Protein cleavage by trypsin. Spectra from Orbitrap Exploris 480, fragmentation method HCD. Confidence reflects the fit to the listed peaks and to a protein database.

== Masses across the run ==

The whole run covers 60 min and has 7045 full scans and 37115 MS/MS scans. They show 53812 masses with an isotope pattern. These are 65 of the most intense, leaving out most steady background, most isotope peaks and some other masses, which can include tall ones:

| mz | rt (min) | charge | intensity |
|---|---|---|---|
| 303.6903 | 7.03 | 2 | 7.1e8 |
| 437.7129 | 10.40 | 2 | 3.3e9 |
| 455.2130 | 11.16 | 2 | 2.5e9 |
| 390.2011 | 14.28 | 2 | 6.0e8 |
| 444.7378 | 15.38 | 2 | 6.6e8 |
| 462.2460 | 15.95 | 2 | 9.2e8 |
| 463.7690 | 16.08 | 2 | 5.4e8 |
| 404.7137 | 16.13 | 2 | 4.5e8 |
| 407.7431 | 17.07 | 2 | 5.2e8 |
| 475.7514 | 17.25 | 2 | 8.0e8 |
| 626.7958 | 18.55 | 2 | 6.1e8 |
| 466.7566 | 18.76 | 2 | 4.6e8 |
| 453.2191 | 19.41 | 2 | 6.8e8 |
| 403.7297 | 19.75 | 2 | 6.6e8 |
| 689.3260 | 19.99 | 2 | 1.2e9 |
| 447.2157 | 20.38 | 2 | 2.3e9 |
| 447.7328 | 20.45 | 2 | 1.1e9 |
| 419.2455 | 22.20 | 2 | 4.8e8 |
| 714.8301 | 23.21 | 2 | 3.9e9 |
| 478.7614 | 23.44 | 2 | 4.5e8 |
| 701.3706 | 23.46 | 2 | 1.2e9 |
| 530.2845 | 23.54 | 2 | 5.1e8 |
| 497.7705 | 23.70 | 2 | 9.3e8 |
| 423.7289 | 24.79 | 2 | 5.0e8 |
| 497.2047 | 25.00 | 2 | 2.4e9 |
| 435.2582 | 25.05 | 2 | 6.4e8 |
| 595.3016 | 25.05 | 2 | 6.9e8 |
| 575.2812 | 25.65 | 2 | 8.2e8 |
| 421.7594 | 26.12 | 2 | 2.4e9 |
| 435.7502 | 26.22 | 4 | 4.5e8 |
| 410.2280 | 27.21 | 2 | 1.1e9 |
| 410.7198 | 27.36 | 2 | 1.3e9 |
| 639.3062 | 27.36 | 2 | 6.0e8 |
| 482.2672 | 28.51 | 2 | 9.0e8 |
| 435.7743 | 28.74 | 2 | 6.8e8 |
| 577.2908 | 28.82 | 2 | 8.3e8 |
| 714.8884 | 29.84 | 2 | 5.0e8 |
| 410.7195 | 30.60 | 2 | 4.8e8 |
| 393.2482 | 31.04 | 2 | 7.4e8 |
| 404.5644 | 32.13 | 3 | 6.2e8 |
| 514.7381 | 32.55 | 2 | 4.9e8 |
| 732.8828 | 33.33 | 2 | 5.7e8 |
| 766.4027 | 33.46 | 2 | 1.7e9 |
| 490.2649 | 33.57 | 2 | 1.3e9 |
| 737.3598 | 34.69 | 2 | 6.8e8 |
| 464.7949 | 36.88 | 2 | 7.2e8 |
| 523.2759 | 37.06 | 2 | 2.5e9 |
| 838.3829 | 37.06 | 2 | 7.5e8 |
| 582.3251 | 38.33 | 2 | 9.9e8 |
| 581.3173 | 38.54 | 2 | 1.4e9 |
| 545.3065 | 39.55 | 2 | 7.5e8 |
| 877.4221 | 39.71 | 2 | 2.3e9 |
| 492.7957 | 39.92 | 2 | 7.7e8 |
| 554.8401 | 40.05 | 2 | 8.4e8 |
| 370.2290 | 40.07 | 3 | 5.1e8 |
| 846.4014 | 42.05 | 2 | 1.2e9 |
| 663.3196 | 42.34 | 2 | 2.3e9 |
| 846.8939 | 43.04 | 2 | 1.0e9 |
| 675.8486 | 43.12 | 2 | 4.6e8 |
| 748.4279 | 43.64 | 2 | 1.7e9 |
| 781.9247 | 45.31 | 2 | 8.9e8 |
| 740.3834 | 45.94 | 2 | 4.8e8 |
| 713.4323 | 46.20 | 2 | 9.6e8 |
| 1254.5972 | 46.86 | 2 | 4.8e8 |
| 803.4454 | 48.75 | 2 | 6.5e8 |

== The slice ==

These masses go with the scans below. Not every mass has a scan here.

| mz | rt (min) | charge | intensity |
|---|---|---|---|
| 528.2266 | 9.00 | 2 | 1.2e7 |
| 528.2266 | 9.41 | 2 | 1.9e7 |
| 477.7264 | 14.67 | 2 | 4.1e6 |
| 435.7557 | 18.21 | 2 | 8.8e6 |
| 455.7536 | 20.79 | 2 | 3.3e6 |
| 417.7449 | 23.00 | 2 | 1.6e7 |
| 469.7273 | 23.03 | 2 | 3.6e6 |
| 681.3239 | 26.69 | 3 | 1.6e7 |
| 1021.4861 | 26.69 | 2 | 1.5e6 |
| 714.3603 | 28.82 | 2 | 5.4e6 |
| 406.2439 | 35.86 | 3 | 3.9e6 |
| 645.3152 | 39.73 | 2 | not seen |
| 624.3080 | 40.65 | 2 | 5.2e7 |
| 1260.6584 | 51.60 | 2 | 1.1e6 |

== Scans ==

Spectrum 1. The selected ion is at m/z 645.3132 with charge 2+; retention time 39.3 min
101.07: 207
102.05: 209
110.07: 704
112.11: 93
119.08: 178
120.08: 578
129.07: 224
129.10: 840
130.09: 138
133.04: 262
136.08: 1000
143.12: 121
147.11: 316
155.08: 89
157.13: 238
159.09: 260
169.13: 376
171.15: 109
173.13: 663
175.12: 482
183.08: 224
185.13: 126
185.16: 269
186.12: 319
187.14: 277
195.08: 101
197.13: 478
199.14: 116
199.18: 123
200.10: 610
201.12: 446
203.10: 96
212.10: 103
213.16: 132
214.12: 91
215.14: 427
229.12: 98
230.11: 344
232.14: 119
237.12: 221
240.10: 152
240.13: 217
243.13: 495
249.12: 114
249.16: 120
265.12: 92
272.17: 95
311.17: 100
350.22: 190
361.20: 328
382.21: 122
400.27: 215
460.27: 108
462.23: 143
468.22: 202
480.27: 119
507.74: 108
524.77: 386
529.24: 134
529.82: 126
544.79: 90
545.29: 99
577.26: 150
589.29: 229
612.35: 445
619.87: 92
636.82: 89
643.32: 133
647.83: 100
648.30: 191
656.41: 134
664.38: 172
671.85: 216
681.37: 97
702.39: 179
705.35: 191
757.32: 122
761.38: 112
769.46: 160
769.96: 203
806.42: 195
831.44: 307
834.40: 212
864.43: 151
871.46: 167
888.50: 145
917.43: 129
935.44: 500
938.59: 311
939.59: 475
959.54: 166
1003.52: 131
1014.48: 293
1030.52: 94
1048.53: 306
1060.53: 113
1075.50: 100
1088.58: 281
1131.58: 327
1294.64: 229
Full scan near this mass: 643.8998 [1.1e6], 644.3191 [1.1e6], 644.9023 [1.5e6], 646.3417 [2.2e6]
Ions assigned:
| m/z | ion |
|---|---|
| 147.11 | y1 |
| 462.23 | y4 |
| 648.30 | y5 |
| 761.38 | y6 |
| 197.13 | b2 |
| 382.21 | b4 |
| 529.24 | b5 |
| 1014.48 | b9 |
| 129.10 | y1-H2O |
| 130.09 | y1-NH3 |
| 1075.50 | y9-H2O |
| 112.11 | a1 |
| 169.13 | a2 |
| 102.05 | E immonium |
| 159.09 | W immonium |
Peptide candidates: {"[+26.0157]-IGANM[+15.9949]IWDAEK": "40%"}

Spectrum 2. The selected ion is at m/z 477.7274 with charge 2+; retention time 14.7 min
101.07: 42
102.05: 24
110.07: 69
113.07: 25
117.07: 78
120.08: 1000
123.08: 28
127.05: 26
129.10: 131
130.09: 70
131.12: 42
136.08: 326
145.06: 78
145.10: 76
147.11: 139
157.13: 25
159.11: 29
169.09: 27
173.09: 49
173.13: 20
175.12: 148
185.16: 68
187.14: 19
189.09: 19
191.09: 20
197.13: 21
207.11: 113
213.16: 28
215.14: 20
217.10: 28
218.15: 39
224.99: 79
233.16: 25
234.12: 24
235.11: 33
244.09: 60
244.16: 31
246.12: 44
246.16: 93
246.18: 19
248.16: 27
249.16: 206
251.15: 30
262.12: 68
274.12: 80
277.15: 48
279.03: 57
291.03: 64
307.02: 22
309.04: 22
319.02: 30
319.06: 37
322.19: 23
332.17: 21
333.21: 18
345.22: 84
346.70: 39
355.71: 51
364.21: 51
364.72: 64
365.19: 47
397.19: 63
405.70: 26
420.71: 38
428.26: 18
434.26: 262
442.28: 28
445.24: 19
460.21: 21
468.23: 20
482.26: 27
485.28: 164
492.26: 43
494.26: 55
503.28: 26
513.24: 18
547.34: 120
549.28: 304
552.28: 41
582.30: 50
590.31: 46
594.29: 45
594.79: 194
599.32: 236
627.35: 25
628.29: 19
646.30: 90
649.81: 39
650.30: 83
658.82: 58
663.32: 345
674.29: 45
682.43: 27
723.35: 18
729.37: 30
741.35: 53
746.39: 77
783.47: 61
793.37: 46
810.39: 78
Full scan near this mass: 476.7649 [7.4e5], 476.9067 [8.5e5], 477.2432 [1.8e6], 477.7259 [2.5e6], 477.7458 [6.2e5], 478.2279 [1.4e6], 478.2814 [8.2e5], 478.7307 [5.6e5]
Ions assigned:
| m/z | ion |
|---|---|
| 175.12 | y1 |
| 246.16 | y2 |
| 345.22 | y3 |
| 492.26 | y4 |
| 549.28 | y5 |
| 663.32 | y6 |
| 332.17 | y6++ |
| 810.39 | y7 |
| 405.70 | y7++ |
| 145.06 | b2 |
| 428.26 | y4-CH4SO |
| 485.28 | y5-CH4SO |
| 599.32 | y6-CH4SO |
| 646.30 | y6-NH3 |
| 746.39 | y7-CH4SO |
| 793.37 | y7-NH3 |
| 397.19 | y7-NH3++ |
| 127.05 | b2-H2O |
| 274.12 | b3-H2O |
| 117.07 | a2 |
| 120.08 | F immonium |
Peptide candidates: {"GSFNGM[+15.9949]VAR": "99%"}

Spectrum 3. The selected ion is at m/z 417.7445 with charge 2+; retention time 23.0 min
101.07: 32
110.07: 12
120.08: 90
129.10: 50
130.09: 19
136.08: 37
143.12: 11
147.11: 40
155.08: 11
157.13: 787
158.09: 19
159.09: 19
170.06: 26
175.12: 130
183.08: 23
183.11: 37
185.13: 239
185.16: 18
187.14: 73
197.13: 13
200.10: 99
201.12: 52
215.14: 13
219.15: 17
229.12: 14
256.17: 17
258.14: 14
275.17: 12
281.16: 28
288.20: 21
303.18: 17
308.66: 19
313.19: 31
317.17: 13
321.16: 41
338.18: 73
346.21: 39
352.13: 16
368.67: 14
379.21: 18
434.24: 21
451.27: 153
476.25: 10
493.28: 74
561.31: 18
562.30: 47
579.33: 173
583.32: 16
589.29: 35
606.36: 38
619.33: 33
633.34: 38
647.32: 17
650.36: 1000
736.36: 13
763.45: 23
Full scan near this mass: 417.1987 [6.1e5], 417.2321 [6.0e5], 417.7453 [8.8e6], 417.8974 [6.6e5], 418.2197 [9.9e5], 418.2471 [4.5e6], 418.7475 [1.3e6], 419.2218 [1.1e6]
Ions assigned:
| m/z | ion |
|---|---|
| 175.12 | y1 |
| 338.18 | y2 |
| 451.27 | y3 |
| 579.33 | y4 |
| 650.36 | y5 |
| 763.45 | y6 |
| 185.13 | b2 |
| 256.17 | b3 |
| 158.09 | y1-NH3 |
| 321.16 | y2-NH3 |
| 434.24 | y3-NH3 |
| 561.31 | y4-H2O |
| 562.30 | y4-NH3 |
| 633.34 | y5-NH3 |
| 317.17 | y5-NH3++ |
| 157.13 | a2 |
| 200.10 | internal AQ |
| 313.19 | internal IAQ |
| 476.25 | internal AQIY |
| 101.07 | Q immonium |
| 136.08 | Y immonium |
Peptide candidates: {"AIAQIYR": "98%"}

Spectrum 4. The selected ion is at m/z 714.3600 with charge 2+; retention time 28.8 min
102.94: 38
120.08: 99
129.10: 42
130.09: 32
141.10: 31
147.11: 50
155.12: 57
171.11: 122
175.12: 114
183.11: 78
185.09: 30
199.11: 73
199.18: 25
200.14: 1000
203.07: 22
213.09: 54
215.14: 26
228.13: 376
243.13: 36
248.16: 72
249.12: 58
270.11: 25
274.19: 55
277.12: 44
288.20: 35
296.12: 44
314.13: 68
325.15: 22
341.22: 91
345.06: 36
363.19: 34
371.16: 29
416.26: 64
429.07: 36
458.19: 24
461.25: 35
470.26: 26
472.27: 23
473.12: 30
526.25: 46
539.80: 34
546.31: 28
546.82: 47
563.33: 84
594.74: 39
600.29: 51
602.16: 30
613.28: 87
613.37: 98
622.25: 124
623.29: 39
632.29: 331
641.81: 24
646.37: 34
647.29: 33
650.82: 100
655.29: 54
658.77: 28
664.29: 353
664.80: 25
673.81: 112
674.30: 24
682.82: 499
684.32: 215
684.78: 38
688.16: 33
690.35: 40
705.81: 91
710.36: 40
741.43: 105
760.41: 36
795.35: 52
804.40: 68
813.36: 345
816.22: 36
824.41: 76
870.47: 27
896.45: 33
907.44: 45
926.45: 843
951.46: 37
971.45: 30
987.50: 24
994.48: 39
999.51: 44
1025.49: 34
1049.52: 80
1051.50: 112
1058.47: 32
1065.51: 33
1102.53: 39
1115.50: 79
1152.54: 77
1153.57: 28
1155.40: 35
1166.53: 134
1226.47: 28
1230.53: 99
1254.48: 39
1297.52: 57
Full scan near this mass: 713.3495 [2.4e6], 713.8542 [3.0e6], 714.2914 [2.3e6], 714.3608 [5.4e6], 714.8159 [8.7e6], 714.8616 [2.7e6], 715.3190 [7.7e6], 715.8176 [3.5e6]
Ions assigned: no ion series assigned
Peptide candidates: unassigned
Several fragments fit a peptide of similar m/z: TPDGSM[+15.9949]NM[+15.9949]FGALR (2+, m/z 714.82): y1 175.12, b2 199.11, y2 288.20, b3 314.13, b4 371.16, y4 416.26, b5 458.19, y5 563.33, y6 710.36, y7 824.41, y8 971.45, y9 1058.47, y10 1115.50, y11 1230.53

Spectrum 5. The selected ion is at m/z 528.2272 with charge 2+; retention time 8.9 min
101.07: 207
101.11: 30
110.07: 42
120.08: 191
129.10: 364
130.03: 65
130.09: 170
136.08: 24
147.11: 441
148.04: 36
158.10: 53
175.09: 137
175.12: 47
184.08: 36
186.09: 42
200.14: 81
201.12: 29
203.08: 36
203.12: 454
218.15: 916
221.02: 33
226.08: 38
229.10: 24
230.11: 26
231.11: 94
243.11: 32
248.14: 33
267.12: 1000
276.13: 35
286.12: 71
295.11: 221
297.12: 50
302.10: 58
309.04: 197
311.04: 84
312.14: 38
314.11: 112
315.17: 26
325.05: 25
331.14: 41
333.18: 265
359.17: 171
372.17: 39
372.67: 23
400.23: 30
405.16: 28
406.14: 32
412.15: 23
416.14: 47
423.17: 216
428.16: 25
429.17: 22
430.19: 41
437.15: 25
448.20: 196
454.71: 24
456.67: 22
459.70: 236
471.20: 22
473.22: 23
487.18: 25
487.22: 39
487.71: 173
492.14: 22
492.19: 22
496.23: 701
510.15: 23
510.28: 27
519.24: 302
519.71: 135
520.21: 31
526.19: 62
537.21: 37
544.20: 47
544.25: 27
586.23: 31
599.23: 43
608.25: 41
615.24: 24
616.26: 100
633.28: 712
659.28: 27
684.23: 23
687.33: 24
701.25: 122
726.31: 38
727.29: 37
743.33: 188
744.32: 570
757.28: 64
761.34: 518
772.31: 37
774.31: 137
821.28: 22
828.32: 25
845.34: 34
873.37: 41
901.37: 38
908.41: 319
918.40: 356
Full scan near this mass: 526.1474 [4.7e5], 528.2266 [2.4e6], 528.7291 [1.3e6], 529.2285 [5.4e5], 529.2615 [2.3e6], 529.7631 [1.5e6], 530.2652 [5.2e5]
Ions assigned:
| m/z | ion |
|---|---|
| 147.11 | y1 |
| 218.15 | y2 |
| 333.18 | y3 |
| 448.20 | y4 |
| 519.24 | y5 |
| 633.28 | y6 |
| 761.34 | y7 |
| 908.41 | y8 |
| 454.71 | y8++ |
| 295.11 | b2 |
| 423.17 | b3 |
| 537.21 | b4 |
| 608.25 | b5 |
| 129.10 | y1-H2O |
| 130.09 | y1-NH3 |
| 200.14 | y2-H2O |
| 201.12 | y2-NH3 |
| 315.17 | y3-H2O |
| 430.19 | y4-H2O |
| 616.26 | y6-NH3 |
| 743.33 | y7-H2O |
| 744.32 | y7-NH3 |
| 372.17 | y7-H2O++ |
| 372.67 | y7-NH3++ |
| 231.11 | b2-CH4SO |
| 359.17 | b3-CH4SO |
| 405.16 | b3-H2O |
| 406.14 | b3-NH3 |
| 473.22 | b4-CH4SO |
| 544.25 | b5-CH4SO |
| 659.28 | b6-CH4SO |
| 774.31 | b7-CH4SO |
| 821.28 | b7-NH3 |
| 845.34 | b8-CH4SO |
| 267.12 | a2 |
| 496.23 | precursor-CH4SO++ |
| 519.71 | precursor-NH3++ |
| 243.11 | internal QN |
| 248.14 | internal FQ-CO |
| 276.13 | internal FQ |
| 302.10 | internal ADD |
| 416.14 | internal NADD |
| 429.17 | internal QNAD |
| 101.07 | Q immonium |
| 101.11 | K immonium |
| 120.08 | F immonium |
Peptide candidates: {"M[+15.9949]FQNADDAK": "99%"}

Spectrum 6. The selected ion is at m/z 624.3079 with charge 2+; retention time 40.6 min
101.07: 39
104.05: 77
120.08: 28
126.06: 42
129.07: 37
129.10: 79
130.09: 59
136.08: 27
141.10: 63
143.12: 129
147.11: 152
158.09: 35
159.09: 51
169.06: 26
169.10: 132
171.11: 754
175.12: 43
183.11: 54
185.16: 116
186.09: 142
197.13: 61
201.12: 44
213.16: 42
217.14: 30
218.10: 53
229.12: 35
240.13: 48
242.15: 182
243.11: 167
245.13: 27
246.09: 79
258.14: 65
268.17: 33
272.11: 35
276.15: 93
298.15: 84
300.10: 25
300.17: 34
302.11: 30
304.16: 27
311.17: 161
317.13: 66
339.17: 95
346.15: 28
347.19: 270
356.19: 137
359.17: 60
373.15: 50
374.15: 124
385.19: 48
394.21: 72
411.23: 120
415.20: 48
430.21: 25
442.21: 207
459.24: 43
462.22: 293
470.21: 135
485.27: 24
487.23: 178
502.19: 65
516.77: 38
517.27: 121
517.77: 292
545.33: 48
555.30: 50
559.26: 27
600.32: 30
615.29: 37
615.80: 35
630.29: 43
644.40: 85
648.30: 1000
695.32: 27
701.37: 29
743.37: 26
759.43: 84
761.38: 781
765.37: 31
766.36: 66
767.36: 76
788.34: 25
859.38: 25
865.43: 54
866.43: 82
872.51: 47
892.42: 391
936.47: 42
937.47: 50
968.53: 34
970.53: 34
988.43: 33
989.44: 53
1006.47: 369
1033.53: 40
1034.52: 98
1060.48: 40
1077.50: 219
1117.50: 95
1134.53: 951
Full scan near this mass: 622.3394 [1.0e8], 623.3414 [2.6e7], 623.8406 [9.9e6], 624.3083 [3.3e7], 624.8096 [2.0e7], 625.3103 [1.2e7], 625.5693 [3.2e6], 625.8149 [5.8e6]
Ions assigned:
| m/z | ion |
|---|---|
| 147.11 | y1 |
| 276.15 | y2 |
| 347.19 | y3 |
| 462.22 | y4 |
| 648.30 | y5 |
| 761.38 | y6 |
| 892.42 | y7 |
| 1006.47 | y8 |
| 1077.50 | y9 |
| 1134.53 | y10 |
| 171.11 | b2 |
| 242.15 | b3 |
| 356.19 | b4 |
| 487.23 | b5 |
| 600.32 | b6 |
| 129.10 | y1-H2O |
| 130.09 | y1-NH3 |
| 258.14 | y2-H2O |
| 630.29 | y5-H2O |
| 743.37 | y6-H2O |
| 989.44 | y8-NH3 |
| 1060.48 | y9-NH3 |
| 1117.50 | y10-NH3 |
| 339.17 | b4-NH3 |
| 470.21 | b5-NH3 |
| 143.12 | a2 |
| 459.24 | a5 |
| 615.80 | precursor-NH3++ |
| 101.07 | internal GA-CO |
| 129.07 | internal GA |
| 158.09 | internal AN-CO |
| 186.09 | internal AN |
| 217.14 | internal MI-CO |
| 218.10 | internal NM-CO |
| 243.11 | internal GAN |
| 245.13 | internal MI |
| 246.09 | internal NM |
| 300.17 | internal IW |
| 302.11 | internal WD |
| 317.13 | internal ANM |
| 359.17 | internal NMI |
| 373.15 | internal WDA |
| 374.15 | internal GANM |
| 415.20 | internal IWD |
| 430.21 | internal ANMI |
| 502.19 | internal WDAE |
| 104.05 | M immonium |
| 159.09 | W immonium |
Peptide candidates: {"IGANMIWDAEK": "99%"}

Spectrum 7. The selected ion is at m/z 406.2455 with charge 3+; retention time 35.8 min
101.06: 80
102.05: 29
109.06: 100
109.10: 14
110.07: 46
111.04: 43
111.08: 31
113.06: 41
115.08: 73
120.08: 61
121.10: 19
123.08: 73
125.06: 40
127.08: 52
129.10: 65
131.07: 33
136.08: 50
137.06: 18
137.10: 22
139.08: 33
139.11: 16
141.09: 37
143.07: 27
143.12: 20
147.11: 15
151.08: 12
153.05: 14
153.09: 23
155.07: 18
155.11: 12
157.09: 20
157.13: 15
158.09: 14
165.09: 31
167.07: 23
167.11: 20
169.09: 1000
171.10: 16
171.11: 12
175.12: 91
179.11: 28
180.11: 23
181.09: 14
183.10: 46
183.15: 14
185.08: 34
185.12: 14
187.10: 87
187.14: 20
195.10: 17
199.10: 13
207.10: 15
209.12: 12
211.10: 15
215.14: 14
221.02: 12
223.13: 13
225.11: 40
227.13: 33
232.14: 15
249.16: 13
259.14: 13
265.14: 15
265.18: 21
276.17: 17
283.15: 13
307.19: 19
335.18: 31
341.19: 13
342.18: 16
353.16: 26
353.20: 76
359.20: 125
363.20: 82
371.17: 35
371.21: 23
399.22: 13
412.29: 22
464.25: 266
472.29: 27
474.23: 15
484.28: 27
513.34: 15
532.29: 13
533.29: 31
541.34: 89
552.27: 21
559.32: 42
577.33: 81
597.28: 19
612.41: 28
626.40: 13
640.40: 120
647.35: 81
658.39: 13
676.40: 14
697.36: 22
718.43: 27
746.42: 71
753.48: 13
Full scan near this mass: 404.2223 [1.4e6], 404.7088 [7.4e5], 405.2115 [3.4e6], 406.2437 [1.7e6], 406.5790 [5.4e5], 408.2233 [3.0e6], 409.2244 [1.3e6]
Ions assigned:
| m/z | ion |
|---|---|
| 175.12 | y1 |
| 276.17 | y2 |
| 363.20 | y3 |
| 464.25 | y4 |
| 577.33 | y5 |
| 676.40 | y6 |
| 412.29 | b4 |
| 541.34 | b5 |
| 640.40 | b6 |
| 753.48 | b7 |
| 158.09 | y1-NH3 |
| 259.14 | y2-NH3 |
| 559.32 | y5-H2O |
| 658.39 | y6-H2O |
| 513.34 | a5 |
| 612.41 | a6 |
| 102.05 | E immonium |
Peptide candidates: {"KLGIEVLTSTR": "99%"}
Further peaks fit a co-eluting peptide: VRLDYVIPSR (3+, m/z 406.57): y3 359.20, y4 472.29, b4 484.28, b5 647.35, b6 746.42

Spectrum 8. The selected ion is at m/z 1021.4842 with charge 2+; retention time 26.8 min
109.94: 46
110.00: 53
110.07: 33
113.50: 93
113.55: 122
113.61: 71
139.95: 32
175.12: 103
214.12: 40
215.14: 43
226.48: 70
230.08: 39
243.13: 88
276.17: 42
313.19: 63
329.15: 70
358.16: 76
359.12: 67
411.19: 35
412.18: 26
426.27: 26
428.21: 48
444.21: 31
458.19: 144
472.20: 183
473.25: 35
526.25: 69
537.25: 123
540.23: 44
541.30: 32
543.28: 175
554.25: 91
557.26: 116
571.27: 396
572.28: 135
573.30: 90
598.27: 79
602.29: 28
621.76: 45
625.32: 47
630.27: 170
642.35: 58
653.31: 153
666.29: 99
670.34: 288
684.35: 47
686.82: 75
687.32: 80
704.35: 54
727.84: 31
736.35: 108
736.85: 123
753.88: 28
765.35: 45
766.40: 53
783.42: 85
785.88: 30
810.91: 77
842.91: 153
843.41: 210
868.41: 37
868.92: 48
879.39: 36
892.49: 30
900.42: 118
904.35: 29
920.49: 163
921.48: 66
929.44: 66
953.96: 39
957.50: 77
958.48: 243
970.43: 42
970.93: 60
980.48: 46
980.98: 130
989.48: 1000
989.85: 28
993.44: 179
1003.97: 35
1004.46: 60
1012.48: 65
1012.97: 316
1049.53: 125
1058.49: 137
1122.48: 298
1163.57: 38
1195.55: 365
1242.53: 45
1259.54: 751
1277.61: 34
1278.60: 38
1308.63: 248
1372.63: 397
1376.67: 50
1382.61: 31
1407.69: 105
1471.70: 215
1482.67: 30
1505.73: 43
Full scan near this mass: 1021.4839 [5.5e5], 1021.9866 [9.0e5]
Ions assigned:
| m/z | ion |
|---|---|
| 175.12 | y1 |
| 276.17 | y2 |
| 537.25 | y4 |
| 666.29 | y5 |
| 765.35 | y6 |
| 879.39 | y7 |
| 993.44 | y8 |
| 1122.48 | y9 |
| 1259.54 | y10 |
| 630.27 | y10++ |
| 1372.63 | y11 |
| 686.82 | y11++ |
| 1471.70 | y12 |
| 736.35 | y12++ |
| 785.88 | y13++ |
| 842.91 | y14++ |
| 900.42 | y15++ |
| 243.13 | b2 |
| 358.16 | b3 |
| 472.20 | b4 |
| 571.27 | b5 |
| 670.34 | b6 |
| 783.42 | b7 |
| 920.49 | b8 |
| 1049.53 | b9 |
| 1163.57 | b10 |
| 1277.61 | b11 |
| 1376.67 | b12 |
| 1505.73 | b13 |
| 473.25 | y4-CH4SO |
| 602.29 | y5-CH4SO |
| 929.44 | y8-CH4SO |
| 1058.49 | y9-CH4SO |
| 1195.55 | y10-CH4SO |
| 1242.53 | y10-NH3 |
| 598.27 | y10-CH4SO++ |
| 621.76 | y10-NH3++ |
| 1308.63 | y11-CH4SO |
| 1407.69 | y12-CH4SO |
| 704.35 | y12-CH4SO++ |
| 727.84 | y12-NH3++ |
| 753.88 | y13-CH4SO++ |
| 810.91 | y14-CH4SO++ |
| 554.25 | b5-NH3 |
| 653.31 | b6-NH3 |
| 766.40 | b7-NH3 |
| 215.14 | a2 |
| 444.21 | a4 |
| 543.28 | a5 |
| 642.35 | a6 |
| 892.49 | a8 |
| 989.48 | precursor-CH4SO++ |
| 1012.48 | precursor-H2O++ |
| 1012.97 | precursor-NH3++ |
| 214.12 | internal NV |
| 230.08 | internal DN |
| 313.19 | internal NVV |
| 329.15 | internal DNV |
| 359.12 | internal EDN |
| 426.27 | internal NVVI |
| 428.21 | internal DNVV |
| 458.19 | internal EDNV |
| 110.07 | H immonium |
| 687.32 | y11++ M+1 |
| 736.85 | y12++ M+1 |
| 843.41 | y14++ M+1 |
| 1278.60 | b11 M+1 |
Peptide candidates: {"IEDNVVIHENNVENM[+15.9949]TR": "99%"}

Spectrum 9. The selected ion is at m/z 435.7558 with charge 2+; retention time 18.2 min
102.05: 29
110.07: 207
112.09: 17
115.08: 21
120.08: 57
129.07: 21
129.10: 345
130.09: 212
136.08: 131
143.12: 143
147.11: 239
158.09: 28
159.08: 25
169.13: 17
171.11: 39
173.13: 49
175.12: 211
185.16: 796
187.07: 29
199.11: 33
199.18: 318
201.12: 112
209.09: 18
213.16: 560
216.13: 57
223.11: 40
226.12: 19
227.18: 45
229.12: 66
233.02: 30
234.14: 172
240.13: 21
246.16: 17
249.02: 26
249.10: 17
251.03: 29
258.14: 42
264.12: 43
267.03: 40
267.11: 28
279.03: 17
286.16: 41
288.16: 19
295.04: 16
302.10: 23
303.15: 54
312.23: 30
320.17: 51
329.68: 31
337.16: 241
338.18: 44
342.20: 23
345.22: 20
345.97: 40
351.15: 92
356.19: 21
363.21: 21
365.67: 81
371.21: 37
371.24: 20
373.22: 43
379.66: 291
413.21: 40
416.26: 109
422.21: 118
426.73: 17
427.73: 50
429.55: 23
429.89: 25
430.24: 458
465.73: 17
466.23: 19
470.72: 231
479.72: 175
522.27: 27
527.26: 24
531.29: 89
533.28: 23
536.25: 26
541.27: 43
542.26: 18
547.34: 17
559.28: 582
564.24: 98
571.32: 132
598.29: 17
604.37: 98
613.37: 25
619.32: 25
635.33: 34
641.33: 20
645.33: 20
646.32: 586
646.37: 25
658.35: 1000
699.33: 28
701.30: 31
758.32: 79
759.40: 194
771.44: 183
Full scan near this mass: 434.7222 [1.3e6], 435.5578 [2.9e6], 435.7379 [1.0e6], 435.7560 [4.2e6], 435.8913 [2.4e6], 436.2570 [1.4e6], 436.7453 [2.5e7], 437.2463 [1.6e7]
Ions assigned:
| m/z | ion |
|---|---|
| 175.12 | y1 |
| 373.22 | y3 |
| 430.24 | y4 |
| 559.28 | y5 |
| 658.35 | y6 |
| 329.68 | y6++ |
| 771.44 | y7 |
| 213.16 | b2 |
| 312.23 | b3 |
| 158.09 | y1-NH3 |
| 356.19 | y3-NH3 |
| 413.21 | y4-NH3 |
| 541.27 | y5-H2O |
| 542.26 | y5-NH3 |
| 641.33 | y6-NH3 |
| 185.16 | a2 |
| 342.20 | internal LVE |
| 102.05 | E immonium |
| 112.09 | R-NH3 immonium |
Peptide candidates: {"VLVEGPTR": "99%"}

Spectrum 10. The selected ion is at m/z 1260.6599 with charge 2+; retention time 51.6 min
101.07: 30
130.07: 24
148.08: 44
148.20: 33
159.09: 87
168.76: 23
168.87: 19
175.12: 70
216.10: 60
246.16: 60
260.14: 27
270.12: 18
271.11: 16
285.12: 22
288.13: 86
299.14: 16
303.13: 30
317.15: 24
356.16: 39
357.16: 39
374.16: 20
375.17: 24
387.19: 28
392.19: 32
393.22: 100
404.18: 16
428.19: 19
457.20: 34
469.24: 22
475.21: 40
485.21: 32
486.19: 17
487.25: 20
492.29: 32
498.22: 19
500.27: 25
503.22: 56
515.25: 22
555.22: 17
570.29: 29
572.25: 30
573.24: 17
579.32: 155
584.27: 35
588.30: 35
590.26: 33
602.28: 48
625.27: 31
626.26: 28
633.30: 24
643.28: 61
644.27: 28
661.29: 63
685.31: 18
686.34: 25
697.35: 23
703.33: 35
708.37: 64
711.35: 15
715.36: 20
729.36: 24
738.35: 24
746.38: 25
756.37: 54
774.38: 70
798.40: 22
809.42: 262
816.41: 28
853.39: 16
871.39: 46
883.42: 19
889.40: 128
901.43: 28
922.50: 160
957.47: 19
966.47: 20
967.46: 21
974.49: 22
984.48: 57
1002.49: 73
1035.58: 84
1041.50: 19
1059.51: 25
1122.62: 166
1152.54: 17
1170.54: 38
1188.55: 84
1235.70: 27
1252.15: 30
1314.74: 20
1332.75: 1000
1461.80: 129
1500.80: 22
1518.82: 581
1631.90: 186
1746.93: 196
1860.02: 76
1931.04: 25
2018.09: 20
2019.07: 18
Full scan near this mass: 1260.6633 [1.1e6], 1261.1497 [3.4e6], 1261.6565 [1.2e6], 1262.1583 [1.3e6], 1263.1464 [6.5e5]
Ions assigned:
| m/z | ion |
|---|---|
| 175.12 | y1 |
| 246.16 | y2 |
| 393.22 | y3 |
| 492.29 | y4 |
| 579.32 | y5 |
| 708.37 | y6 |
| 809.42 | y7 |
| 922.50 | y8 |
| 1035.58 | y9 |
| 1122.62 | y10 |
| 1235.70 | y11 |
| 1332.75 | y12 |
| 1461.80 | y13 |
| 1518.82 | y14 |
| 1631.90 | y15 |
| 1746.93 | y16 |
| 1860.02 | y17 |
| 1931.04 | y18 |
| 2018.09 | y19 |
| 288.13 | b2 |
| 375.17 | b3 |
| 503.22 | b4 |
| 590.26 | b5 |
| 661.29 | b6 |
| 774.38 | b7 |
| 889.40 | b8 |
| 1002.49 | b9 |
| 1059.51 | b10 |
| 1188.55 | b11 |
| 1314.74 | y12-H2O |
| 1500.80 | y14-H2O |
| 270.12 | b2-H2O |
| 357.16 | b3-H2O |
| 485.21 | b4-H2O |
| 486.19 | b4-NH3 |
| 572.25 | b5-H2O |
| 643.28 | b6-H2O |
| 644.27 | b6-NH3 |
| 756.37 | b7-H2O |
| 871.39 | b8-H2O |
| 984.48 | b9-H2O |
| 1041.50 | b10-H2O |
| 1170.54 | b11-H2O |
| 260.14 | a2 |
| 633.30 | a6 |
| 746.38 | a7 |
| 974.49 | a9 |
| 1252.15 | precursor-NH3++ |
| 216.10 | internal SQ |
| 285.12 | internal SQS-H2O |
| 299.14 | internal TSQ-H2O |
| 303.13 | internal SQS |
| 317.15 | internal TSQ |
| 387.19 | internal SALD |
| 404.18 | internal TSQS |
| 101.07 | Q immonium |
| 159.09 | W immonium |
Peptide candidates: {"WTSQSALDLGEPLSLITESVFAR": "90%"}

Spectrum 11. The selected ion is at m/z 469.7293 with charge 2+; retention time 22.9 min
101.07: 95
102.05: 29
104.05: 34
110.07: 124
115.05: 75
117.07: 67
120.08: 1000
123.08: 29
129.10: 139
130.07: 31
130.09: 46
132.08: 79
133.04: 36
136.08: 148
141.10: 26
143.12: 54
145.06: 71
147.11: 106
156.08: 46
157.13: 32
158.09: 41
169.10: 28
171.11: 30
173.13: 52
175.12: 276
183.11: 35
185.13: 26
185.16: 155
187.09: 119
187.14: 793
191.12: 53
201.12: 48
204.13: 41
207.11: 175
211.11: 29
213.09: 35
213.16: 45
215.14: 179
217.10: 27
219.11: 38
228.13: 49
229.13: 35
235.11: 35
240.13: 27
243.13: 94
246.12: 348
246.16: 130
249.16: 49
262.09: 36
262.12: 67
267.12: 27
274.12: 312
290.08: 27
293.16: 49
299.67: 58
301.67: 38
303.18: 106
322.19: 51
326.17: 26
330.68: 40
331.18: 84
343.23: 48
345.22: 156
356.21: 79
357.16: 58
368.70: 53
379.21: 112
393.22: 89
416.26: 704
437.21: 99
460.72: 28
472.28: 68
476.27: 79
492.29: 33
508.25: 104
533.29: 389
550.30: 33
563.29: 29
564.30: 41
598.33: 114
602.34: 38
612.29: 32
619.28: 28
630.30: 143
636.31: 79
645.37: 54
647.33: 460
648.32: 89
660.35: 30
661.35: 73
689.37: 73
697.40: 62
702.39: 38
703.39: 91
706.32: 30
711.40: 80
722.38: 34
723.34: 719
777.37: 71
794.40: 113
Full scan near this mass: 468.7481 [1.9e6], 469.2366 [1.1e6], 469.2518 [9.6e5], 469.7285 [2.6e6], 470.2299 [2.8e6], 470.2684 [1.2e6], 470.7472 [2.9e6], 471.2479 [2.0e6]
Relative to scan 2, this peptide measures about 16.00 Da lighter. The peaks in common include that scan's b2, y1, y2 and y3. Moved by the same mass: that scan's y4 to 476.27, y5 to 533.29, y6 to 647.33, y7 to 794.40.
Ions assigned:
| m/z | ion |
|---|---|
| 175.12 | y1 |
| 246.16 | y2 |
| 345.22 | y3 |
| 476.27 | y4 |
| 533.29 | y5 |
| 647.33 | y6 |
| 794.40 | y7 |
| 145.06 | b2 |
| 158.09 | y1-NH3 |
| 229.13 | y2-NH3 |
| 630.30 | y6-NH3 |
| 777.37 | y7-NH3 |
| 274.12 | b3-H2O |
| 117.07 | a2 |
| 460.72 | precursor-H2O++ |
| 104.05 | M immonium |
| 120.08 | F immonium |
Peptide candidates: {"GSFNGMVAR": "99%"}

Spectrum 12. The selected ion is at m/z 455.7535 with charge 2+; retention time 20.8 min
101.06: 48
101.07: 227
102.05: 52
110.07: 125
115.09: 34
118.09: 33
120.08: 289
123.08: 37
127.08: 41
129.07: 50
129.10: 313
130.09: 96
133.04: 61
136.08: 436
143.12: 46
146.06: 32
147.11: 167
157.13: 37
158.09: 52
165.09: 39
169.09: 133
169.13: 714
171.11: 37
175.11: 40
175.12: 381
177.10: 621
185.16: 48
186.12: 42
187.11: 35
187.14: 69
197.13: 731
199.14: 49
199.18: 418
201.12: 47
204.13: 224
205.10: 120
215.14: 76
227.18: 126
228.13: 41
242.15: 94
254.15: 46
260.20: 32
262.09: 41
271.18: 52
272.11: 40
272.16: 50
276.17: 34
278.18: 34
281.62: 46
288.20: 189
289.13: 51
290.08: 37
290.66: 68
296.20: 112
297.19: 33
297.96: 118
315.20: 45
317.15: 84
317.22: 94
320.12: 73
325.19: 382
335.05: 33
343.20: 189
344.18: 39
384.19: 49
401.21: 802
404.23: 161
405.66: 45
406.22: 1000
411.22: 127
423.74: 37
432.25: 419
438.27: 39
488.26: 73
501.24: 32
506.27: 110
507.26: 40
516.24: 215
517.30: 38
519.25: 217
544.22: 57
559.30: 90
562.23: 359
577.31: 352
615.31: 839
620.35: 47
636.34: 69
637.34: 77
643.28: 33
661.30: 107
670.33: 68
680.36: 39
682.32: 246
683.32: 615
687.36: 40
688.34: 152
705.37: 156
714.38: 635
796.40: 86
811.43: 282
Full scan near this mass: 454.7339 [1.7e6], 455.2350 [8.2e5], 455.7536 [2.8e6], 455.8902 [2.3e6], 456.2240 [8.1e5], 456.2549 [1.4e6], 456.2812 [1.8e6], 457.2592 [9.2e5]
Ions assigned:
| m/z | ion |
|---|---|
| 175.12 | y1 |
| 401.21 | y3 |
| 516.24 | y4 |
| 615.31 | y5 |
| 714.38 | y6 |
| 811.43 | y7 |
| 406.22 | y7++ |
| 197.13 | b2 |
| 296.20 | b3 |
| 158.09 | y1-NH3 |
| 384.19 | y3-NH3 |
| 169.13 | a2 |
| 411.22 | internal PVVD |
| 102.05 | E immonium |
Peptide candidates: {"VPVVDPER": "95%"}

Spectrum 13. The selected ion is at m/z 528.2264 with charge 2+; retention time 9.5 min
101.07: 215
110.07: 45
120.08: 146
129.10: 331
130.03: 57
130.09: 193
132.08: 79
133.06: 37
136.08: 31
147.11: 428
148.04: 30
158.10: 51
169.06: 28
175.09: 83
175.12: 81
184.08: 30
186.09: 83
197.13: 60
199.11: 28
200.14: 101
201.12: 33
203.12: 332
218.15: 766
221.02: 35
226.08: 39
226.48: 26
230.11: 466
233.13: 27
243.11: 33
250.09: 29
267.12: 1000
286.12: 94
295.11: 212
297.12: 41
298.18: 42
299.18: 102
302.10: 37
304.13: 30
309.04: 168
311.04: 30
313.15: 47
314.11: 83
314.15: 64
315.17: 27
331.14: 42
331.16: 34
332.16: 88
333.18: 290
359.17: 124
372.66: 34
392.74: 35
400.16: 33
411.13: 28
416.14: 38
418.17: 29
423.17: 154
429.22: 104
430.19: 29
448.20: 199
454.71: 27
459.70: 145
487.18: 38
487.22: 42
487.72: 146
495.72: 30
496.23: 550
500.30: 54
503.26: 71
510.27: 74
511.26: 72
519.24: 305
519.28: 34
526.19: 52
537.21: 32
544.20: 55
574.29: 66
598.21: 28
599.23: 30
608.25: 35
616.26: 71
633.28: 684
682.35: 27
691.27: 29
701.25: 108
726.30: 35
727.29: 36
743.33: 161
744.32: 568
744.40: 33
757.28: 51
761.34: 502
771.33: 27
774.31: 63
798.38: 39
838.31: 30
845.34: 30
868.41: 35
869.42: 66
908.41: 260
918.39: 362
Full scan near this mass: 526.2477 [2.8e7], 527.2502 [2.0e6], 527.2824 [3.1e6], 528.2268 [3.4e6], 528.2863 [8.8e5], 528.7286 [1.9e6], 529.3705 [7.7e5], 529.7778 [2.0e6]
Same precursor as scan 5. Recurring here: scan 5's y2, y3, y4, y5, y6, y7, y8 and y8++.
Ions assigned:
| m/z | ion |
|---|---|
| 147.11 | y1 |
| 218.15 | y2 |
| 333.18 | y3 |
| 448.20 | y4 |
| 519.24 | y5 |
| 633.28 | y6 |
| 761.34 | y7 |
| 908.41 | y8 |
| 454.71 | y8++ |
| 295.11 | b2 |
| 423.17 | b3 |
| 537.21 | b4 |
| 608.25 | b5 |
| 838.31 | b7 |
| 129.10 | y1-H2O |
| 130.09 | y1-NH3 |
| 200.14 | y2-H2O |
| 201.12 | y2-NH3 |
| 315.17 | y3-H2O |
| 430.19 | y4-H2O |
| 616.26 | y6-NH3 |
| 743.33 | y7-H2O |
| 744.32 | y7-NH3 |
| 372.66 | y7-NH3++ |
| 359.17 | b3-CH4SO |
| 774.31 | b7-CH4SO |
| 845.34 | b8-CH4SO |
| 267.12 | a2 |
| 496.23 | precursor-CH4SO++ |
| 186.09 | internal NA |
| 243.11 | internal QN |
| 302.10 | internal ADD |
| 416.14 | internal NADD |
| 101.07 | Q immonium |
| 120.08 | F immonium |
Peptide candidates: {"M[+15.9949]FQNADDAK": "99%"}

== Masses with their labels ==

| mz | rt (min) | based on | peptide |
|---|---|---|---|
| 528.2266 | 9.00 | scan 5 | M[+15.9949]FQNADDAK |
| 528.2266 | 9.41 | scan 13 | M[+15.9949]FQNADDAK |
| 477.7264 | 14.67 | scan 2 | GSFNGM[+15.9949]VAR |
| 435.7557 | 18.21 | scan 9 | VLVEGPTR |
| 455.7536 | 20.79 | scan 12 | VPVVDPER |
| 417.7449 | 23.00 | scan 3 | AIAQIYR |
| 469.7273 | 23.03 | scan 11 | GSFNGMVAR |
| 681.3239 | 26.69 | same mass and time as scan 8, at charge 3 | IEDNVVIHENNVENM[+15.9949]TR |
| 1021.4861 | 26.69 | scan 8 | IEDNVVIHENNVENM[+15.9949]TR |
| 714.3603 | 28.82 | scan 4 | unassigned |
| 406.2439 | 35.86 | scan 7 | KLGIEVLTSTR |
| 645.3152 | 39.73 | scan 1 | [+26.0157]-IGANM[+15.9949]IWDAEK (only a guess) |
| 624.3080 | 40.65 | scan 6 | IGANMIWDAEK |
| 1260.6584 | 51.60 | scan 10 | WTSQSALDLGEPLSLITESVFAR |